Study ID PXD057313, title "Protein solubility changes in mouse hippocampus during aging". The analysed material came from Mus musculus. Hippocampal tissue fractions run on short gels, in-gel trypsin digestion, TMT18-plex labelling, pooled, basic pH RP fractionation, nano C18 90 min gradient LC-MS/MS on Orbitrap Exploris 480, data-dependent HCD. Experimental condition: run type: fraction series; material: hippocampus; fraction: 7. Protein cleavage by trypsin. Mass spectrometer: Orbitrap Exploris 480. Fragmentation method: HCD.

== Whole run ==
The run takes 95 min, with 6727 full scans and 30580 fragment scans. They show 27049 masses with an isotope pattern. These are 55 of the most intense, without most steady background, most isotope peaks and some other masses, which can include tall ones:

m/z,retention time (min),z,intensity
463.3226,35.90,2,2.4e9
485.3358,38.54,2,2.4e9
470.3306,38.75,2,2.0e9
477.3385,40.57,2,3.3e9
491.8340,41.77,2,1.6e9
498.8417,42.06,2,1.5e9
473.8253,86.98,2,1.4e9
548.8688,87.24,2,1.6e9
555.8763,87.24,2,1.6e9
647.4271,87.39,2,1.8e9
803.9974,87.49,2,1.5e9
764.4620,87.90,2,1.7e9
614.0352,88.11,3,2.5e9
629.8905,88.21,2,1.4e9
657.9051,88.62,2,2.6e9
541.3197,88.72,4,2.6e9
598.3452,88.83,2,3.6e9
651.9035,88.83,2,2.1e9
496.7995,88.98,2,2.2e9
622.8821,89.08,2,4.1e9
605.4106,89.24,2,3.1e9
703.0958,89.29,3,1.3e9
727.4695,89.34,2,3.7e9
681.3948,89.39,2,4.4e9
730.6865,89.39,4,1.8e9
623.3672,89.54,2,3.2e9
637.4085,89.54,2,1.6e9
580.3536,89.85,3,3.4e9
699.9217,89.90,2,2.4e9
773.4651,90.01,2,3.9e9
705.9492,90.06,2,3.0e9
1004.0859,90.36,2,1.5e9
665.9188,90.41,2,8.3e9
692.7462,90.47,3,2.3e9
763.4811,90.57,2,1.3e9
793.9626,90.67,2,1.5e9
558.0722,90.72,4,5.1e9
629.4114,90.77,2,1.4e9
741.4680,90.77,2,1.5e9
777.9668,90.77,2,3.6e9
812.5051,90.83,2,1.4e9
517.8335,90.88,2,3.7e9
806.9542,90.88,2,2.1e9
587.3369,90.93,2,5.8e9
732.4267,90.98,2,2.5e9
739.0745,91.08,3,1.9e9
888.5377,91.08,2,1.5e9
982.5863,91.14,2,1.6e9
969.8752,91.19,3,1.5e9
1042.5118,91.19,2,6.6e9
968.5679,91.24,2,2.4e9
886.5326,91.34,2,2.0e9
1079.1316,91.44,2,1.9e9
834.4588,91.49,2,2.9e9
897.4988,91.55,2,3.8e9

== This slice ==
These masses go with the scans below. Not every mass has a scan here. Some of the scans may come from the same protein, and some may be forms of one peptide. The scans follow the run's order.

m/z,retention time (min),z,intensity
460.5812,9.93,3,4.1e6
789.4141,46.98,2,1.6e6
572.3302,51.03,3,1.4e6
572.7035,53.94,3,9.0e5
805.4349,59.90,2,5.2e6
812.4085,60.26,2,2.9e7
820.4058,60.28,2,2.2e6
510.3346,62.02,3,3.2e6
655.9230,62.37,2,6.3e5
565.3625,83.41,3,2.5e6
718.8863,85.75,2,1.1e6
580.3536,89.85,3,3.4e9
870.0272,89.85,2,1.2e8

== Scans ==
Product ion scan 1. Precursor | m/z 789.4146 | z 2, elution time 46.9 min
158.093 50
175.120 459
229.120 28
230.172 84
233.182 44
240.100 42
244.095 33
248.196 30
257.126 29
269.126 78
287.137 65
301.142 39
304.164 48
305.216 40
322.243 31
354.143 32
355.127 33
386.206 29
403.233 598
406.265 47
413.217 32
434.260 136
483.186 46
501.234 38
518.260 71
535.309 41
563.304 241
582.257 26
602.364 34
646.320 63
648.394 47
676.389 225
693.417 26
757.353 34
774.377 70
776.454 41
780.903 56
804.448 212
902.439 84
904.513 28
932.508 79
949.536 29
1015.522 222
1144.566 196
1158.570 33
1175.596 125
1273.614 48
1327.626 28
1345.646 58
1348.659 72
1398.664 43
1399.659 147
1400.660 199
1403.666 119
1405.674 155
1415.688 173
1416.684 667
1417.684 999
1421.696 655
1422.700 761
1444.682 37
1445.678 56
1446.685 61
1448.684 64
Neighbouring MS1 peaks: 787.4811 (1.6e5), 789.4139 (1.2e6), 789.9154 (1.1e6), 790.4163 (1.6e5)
Identified fragments:
175.120,y1
304.164,y2
403.233,y3
518.260,y4
646.320,y5
774.377,y6
902.439,y7
1015.522,y8
1144.566,y9
434.260,b1
563.304,b2
676.389,b3
804.448,b4
932.508,b5
1175.596,b7
158.093,y1-NH3
287.137,y2-NH3
386.206,y3-NH3
501.234,y4-NH3
757.353,y6-NH3
1158.570,b7-NH3
406.265,a1
535.309,a2
648.394,a3
776.454,a4
904.513,a5
780.903,prec-NH3++
305.216,cleaved tag
Rank 1: [TMTpro]-EELQQQDVER
Reliability: very strong, 99%
Runners-up: nothing close

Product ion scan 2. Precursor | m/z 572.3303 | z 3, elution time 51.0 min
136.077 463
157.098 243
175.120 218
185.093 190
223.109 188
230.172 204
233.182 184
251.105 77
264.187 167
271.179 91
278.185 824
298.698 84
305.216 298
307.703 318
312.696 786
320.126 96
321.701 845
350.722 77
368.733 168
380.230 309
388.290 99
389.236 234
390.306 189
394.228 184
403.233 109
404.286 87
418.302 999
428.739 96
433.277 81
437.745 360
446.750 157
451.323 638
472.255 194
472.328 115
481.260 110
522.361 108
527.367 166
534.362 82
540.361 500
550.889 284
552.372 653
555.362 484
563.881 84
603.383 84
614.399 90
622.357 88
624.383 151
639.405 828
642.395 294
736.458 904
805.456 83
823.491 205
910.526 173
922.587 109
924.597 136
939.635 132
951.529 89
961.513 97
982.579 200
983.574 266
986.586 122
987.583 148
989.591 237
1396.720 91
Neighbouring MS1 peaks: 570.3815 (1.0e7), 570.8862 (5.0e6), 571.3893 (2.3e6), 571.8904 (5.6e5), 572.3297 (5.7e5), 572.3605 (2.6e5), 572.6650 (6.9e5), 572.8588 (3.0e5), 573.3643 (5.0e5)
Identified fragments:
451.323,y1
552.372,y2
639.405,y3
736.458,y4
368.733,y4++
823.491,y5
910.526,y6
418.302,b1
555.362,b2
278.185,b2++
642.395,b3
321.701,b3++
805.456,b4
403.233,b4++
446.750,b5++
534.362,y2-H2O
624.383,b3-H2O
312.696,b3-H2O++
394.228,b4-H2O++
437.745,b5-H2O++
961.513,b6-H2O
481.260,b6-H2O++
390.306,a1
527.367,a2
614.399,a3
157.098,internal SP-CO
185.093,internal SP
223.109,internal SY-CO
251.105,internal SY
136.077,immonium Y
305.216,cleaved tag
Rank 1: [TMTpro]-LHSYSSPSTK[TMTpro]
Reliability: very strong, 99%
Runners-up: nothing close

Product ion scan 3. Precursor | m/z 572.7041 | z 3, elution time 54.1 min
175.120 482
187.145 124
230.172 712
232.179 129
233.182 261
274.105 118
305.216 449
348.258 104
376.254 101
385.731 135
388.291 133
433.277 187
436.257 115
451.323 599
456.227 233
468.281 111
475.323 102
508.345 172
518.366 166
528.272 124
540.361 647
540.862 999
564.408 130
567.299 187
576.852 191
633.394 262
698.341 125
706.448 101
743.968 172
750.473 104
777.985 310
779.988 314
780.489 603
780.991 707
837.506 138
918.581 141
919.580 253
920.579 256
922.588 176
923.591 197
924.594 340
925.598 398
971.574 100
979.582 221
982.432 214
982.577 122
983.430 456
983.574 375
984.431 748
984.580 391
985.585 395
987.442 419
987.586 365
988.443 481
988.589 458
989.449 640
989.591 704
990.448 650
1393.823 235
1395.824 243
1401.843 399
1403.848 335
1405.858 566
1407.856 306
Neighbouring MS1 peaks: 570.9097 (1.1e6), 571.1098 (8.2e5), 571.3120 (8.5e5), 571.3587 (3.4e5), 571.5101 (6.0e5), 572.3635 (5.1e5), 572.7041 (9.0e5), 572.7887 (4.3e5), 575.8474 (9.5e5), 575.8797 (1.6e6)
Identified fragments:
451.323,y1
564.408,y2
750.473,y4
837.506,y5
979.582,y7
576.852,b6++
633.394,b7++
305.216,cleaved tag
Rank 1: [TMTpro]-K[TMTpro]AASGEIK[TMTpro]
Reliability: strong, 90%
Runners-up: nothing close

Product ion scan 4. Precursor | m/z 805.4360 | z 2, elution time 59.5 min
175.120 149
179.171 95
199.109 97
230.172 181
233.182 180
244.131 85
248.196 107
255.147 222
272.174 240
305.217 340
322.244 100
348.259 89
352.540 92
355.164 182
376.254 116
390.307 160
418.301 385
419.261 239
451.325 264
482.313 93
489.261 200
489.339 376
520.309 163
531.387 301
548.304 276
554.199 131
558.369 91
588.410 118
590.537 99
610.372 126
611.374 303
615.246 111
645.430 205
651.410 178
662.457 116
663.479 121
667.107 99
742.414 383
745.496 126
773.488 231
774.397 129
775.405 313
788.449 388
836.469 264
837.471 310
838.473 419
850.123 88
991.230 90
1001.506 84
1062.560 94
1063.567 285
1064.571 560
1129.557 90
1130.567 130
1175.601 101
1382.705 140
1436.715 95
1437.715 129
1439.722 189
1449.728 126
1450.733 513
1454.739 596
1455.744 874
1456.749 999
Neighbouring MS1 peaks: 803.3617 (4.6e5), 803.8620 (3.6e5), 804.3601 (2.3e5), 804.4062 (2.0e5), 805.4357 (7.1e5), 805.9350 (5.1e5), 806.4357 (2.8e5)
Identified fragments:
175.120,y1
272.174,y2
482.313,y4
610.372,y5
836.469,y7
1062.560,y9
419.261,b1
548.304,b2
774.397,b4
255.147,y2-NH3
520.309,a2
305.217,cleaved tag
Rank 1: [TMTpro]-NEPEPEQPIPR
Reliability: strong, 90%
Runners-up: nothing close

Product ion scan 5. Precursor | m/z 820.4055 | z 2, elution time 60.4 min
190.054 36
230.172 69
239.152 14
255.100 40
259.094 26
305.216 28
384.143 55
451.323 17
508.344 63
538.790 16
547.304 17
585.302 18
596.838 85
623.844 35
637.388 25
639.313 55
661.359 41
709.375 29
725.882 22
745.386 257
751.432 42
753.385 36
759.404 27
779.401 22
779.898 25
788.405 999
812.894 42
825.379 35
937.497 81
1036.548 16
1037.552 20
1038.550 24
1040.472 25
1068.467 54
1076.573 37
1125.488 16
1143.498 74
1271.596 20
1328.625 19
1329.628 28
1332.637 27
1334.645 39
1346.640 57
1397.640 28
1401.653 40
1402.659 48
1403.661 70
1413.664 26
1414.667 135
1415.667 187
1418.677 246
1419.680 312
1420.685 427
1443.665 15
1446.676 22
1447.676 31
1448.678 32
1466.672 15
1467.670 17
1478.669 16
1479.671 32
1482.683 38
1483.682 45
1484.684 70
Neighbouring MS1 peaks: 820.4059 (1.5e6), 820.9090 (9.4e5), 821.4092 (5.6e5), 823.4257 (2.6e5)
Identified fragments:
451.323,y1
508.344,y2
637.388,y3
751.432,y4
937.497,y6
547.304,y7++
596.838,y8++
661.359,y9++
725.882,y10++
190.054,b1
1076.573,y7-NH3
538.790,y7-NH3++
255.100,b2-CH4SO
384.143,b3-CH4SO
639.313,b5-CH4SO
825.379,b7-CH4SO
1068.467,b9-CH4SO
1125.488,b10-CH4SO
788.405,prec-CH4SO++
305.216,cleaved tag
Rank 1: [Acetyl]-M[Oxidation]EEVRGENEGK[TMTpro]
Reliability: strong, 90%
Runners-up: nothing close

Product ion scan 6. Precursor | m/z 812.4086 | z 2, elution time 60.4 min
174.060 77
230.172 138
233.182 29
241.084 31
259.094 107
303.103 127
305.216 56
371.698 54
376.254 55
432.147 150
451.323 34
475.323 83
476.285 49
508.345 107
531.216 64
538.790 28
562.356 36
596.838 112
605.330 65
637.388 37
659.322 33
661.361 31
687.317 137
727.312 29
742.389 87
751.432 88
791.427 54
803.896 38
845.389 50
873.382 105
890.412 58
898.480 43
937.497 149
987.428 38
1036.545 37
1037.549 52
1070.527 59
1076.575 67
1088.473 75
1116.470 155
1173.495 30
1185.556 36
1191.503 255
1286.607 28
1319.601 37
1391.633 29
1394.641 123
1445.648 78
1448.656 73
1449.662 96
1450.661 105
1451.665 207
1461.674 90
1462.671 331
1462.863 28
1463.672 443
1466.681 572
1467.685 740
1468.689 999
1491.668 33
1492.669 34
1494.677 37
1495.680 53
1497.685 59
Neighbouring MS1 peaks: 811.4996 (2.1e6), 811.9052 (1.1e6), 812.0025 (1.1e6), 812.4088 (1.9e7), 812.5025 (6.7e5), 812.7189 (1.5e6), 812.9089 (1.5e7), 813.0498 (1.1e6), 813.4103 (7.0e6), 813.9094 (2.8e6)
Against scan 5, this peptide measures about 15.99 Da lighter. Recurring here: that scan's y1, y2, y3, y4, y6, y8++ and y9++. Moved by the same mass: scan 5's b1 to 174.060.
Identified fragments:
451.323,y1
508.345,y2
637.388,y3
751.432,y4
937.497,y6
596.838,y8++
661.361,y9++
174.060,b1
303.103,b2
432.147,b3
531.216,b4
687.317,b5
873.382,b7
987.428,b8
1116.470,b9
1173.495,b10
1076.575,y7-NH3
538.790,y7-NH3++
727.312,b6-NH3
659.322,a5
845.389,a7
1088.473,a9
803.896,prec-NH3++
305.216,cleaved tag
Rank 1: [Acetyl]-MEEVRGENEGK[TMTpro]
Reliability: very strong, 99%
Runners-up: nothing close

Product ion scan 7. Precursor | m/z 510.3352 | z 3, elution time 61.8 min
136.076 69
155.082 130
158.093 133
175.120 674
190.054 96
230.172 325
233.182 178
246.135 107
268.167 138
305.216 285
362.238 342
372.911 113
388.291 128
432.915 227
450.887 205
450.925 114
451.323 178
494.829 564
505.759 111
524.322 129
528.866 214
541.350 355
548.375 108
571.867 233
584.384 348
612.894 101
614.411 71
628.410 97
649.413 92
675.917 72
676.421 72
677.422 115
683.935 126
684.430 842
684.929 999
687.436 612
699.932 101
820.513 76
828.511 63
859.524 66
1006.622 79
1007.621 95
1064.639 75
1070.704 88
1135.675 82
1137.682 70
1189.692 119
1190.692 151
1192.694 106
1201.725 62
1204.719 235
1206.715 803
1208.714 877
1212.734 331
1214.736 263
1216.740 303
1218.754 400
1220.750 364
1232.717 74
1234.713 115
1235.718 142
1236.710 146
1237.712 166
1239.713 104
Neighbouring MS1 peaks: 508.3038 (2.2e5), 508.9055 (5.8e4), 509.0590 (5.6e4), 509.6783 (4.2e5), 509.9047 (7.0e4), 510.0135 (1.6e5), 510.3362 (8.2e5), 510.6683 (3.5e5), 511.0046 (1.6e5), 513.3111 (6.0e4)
Identified fragments:
175.120,y1
541.350,y5
1070.704,y7
584.384,y8++
362.238,b1
494.829,b4++
571.867,b6++
628.410,b7++
158.093,y1-NH3
524.322,y5-NH3
268.167,internal PGI
305.216,cleaved tag
Rank 1: [TMTpro]-GPPK[TMTpro]PGIVR
Reliability: very strong, 99%
Runners-up: nothing close

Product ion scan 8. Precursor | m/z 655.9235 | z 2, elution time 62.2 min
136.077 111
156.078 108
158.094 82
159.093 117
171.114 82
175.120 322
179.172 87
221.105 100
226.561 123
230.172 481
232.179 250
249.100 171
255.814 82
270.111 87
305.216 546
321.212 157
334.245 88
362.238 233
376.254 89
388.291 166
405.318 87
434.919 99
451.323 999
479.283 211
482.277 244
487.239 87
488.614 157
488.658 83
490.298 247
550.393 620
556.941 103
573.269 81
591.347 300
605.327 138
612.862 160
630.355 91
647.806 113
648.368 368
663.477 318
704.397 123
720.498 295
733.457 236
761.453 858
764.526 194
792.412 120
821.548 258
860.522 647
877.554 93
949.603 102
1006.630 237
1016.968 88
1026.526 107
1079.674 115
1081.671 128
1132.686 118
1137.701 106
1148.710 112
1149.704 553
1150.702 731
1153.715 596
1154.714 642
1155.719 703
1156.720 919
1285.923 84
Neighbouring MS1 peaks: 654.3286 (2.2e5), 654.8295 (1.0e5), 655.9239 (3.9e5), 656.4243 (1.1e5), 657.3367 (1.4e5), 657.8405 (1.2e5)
Identified fragments:
451.323,y1
550.393,y2
663.477,y3
720.498,y4
821.548,y5
949.603,y6
362.238,b1
490.298,b2
591.347,b3
648.368,b4
761.453,b5
860.522,b6
630.355,b4-H2O
334.245,a1
733.457,a5
305.216,cleaved tag
Rank 1: [TMTpro]-GQTGLVK[TMTpro]
Reliability: very strong, 99%
Runners-up: nothing close

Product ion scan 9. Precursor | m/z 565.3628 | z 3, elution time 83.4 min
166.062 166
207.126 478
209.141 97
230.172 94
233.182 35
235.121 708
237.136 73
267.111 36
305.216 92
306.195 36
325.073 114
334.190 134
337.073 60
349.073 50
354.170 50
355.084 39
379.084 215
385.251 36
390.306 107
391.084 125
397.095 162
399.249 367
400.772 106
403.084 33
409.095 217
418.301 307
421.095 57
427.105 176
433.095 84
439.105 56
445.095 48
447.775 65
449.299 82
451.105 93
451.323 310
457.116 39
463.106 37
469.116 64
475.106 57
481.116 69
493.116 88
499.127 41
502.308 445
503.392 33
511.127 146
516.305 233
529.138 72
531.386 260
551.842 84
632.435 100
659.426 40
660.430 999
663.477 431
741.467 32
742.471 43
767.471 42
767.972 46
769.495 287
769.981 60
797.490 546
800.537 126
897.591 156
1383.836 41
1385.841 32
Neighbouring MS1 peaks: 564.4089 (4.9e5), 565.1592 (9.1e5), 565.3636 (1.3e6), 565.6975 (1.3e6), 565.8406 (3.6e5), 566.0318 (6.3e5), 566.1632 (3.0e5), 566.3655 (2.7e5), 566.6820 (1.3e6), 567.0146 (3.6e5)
Identified fragments:
451.323,y1
663.477,y3
800.537,y4
400.772,y4++
897.591,y5
449.299,y5++
418.301,b1
531.386,b2
660.430,b3
797.490,b4
399.249,b4++
447.775,b5++
516.305,b6++
390.306,a1
503.392,a2
632.435,a3
769.495,a4
207.126,internal HP-CO
209.141,internal HV-CO
235.121,internal HP
237.136,internal HV
267.111,internal EH
334.190,internal PHV
305.216,cleaved tag
Rank 1: [TMTpro]-LIEHPHVLK[TMTpro]
Reliability: very strong, 99%
Runners-up: nothing close

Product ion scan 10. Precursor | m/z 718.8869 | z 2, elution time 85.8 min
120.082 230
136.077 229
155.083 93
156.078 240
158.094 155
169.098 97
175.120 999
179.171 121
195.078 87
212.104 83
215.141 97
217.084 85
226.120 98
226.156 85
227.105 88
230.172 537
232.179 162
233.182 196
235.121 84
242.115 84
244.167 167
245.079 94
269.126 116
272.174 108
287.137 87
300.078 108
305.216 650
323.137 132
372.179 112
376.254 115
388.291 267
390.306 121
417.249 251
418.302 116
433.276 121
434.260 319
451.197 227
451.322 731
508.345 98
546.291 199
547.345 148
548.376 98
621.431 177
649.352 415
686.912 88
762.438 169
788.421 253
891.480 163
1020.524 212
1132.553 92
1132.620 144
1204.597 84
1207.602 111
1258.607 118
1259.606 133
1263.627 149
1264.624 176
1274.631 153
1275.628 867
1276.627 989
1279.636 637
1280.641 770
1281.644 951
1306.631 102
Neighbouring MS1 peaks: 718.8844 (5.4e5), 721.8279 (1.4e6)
Identified fragments:
175.120,y1
417.249,y3
546.291,y4
788.421,y6
649.352,b3
762.438,b4
891.480,b5
1020.524,b6
158.094,y1-NH3
287.137,y2-NH3
305.216,cleaved tag
Rank 1: [TMTpro]-SQEIEELER
Reliability: very strong, 99%
Runners-up: nothing close

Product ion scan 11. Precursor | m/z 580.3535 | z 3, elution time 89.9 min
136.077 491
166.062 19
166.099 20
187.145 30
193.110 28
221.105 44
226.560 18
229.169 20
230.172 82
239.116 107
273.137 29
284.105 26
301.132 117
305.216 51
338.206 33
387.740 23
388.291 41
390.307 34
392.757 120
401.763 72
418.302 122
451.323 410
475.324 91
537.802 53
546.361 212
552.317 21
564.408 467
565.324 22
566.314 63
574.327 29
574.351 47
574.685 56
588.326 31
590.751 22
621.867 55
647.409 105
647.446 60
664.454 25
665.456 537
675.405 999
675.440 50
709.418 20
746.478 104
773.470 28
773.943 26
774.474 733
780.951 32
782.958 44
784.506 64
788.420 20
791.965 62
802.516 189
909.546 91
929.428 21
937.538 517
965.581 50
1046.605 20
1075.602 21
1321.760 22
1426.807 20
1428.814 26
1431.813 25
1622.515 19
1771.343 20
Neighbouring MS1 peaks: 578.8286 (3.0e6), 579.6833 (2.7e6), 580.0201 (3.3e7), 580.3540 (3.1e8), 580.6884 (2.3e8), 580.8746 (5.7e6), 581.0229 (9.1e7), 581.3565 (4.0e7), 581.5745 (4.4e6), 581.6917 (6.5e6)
Identified fragments:
451.323,y1
564.408,y2
665.456,y3
802.516,y4
401.763,y4++
965.581,y5
1321.760,y9
418.302,b1
475.324,b2
546.361,b3
675.405,b4
774.474,b5
937.538,b6
537.802,b7++
588.326,b8++
647.446,y3-H2O
784.506,y4-H2O
392.757,y4-H2O++
390.307,a1
647.409,a4
746.478,a5
909.546,a6
574.351,prec-H2O+++
221.105,internal HT-H2O
239.116,internal HT
273.137,internal YH-CO
301.132,internal YH
136.077,immonium Y
305.216,cleaved tag
574.685,prec-H2O+++ iso1
Rank 1: [TMTpro]-LGAEVYHTLK[TMTpro]
Reliability: very strong, 99%
Runners-up: nothing close

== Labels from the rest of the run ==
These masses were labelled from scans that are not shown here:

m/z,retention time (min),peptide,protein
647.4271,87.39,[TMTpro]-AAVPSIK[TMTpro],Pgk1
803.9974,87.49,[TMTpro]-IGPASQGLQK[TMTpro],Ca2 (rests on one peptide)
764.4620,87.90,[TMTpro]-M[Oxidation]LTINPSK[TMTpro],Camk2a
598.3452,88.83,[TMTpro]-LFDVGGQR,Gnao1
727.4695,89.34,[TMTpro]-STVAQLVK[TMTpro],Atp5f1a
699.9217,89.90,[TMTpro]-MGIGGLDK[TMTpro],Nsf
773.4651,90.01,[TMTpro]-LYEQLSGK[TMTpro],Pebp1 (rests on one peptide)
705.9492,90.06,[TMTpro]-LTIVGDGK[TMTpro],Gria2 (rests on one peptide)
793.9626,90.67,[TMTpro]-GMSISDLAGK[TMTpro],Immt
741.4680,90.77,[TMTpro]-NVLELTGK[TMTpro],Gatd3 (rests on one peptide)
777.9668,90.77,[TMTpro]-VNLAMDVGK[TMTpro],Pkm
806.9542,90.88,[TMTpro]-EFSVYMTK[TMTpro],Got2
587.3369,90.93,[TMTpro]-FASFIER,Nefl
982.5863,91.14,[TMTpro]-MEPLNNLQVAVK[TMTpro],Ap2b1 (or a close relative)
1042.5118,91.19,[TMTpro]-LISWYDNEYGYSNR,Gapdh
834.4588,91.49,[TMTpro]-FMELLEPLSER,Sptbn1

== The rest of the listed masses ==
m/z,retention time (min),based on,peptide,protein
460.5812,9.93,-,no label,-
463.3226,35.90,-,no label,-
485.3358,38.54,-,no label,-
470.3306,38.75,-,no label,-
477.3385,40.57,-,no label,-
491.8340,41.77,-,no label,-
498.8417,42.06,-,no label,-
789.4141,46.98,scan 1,[TMTpro]-EELQQQDVER,Ctif
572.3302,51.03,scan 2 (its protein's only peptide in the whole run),[TMTpro]-LHSYSSPSTK[TMTpro],Rbm15 (rests on one peptide)
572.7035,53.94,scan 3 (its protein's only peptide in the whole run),[TMTpro]-K[TMTpro]AASGEIK[TMTpro],Idi1 (rests on one peptide)
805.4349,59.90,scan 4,[TMTpro]-NEPEPEQPIPR,Brsk2
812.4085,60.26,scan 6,[Acetyl]-MEEVRGENEGK[TMTpro],Tceal3
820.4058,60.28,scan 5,[Acetyl]-M[Oxidation]EEVRGENEGK[TMTpro],Tceal3
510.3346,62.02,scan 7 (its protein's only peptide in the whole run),[TMTpro]-GPPK[TMTpro]PGIVR,Gatad2b (rests on one peptide)
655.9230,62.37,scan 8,[TMTpro]-GQTGLVK[TMTpro],Brsk2 (or a close relative)
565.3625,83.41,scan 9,[TMTpro]-LIEHPHVLK[TMTpro],Brsk2 (or a close relative)
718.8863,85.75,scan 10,[TMTpro]-SQEIEELER,Ctif
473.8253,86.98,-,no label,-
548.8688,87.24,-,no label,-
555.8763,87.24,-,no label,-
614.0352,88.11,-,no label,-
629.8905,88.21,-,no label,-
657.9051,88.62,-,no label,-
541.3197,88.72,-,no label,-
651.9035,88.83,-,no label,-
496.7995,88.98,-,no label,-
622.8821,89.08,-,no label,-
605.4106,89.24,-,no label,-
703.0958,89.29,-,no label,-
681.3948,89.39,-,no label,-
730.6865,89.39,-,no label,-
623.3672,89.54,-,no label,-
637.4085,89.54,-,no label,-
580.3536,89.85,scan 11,[TMTpro]-LGAEVYHTLK[TMTpro],Eno2
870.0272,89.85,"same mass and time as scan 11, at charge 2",[TMTpro]-LGAEVYHTLK[TMTpro],Eno2
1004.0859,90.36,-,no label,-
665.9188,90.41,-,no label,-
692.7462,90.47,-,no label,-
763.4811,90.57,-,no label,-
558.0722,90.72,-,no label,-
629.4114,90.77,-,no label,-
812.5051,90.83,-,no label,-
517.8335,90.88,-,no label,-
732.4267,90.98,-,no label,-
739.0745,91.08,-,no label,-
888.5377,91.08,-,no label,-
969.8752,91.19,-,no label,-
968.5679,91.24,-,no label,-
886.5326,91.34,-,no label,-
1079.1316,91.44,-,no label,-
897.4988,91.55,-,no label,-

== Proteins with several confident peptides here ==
- Scans 1 and 10: 2 peptides of CBP80/20-dependent translation initiation factor (Ctif, Q6PEE2). These scans cover residues 18-26 and 466-475 of its 600 residues.
- Scans 4, 8 and 9: 3 peptides of Serine/threonine-protein kinase BRSK2 (Brsk2, Q69Z98). These scans cover residues 29-35, 73-81 and 276-286 of its 735 residues. 2 of the peptides could also come from a close relative.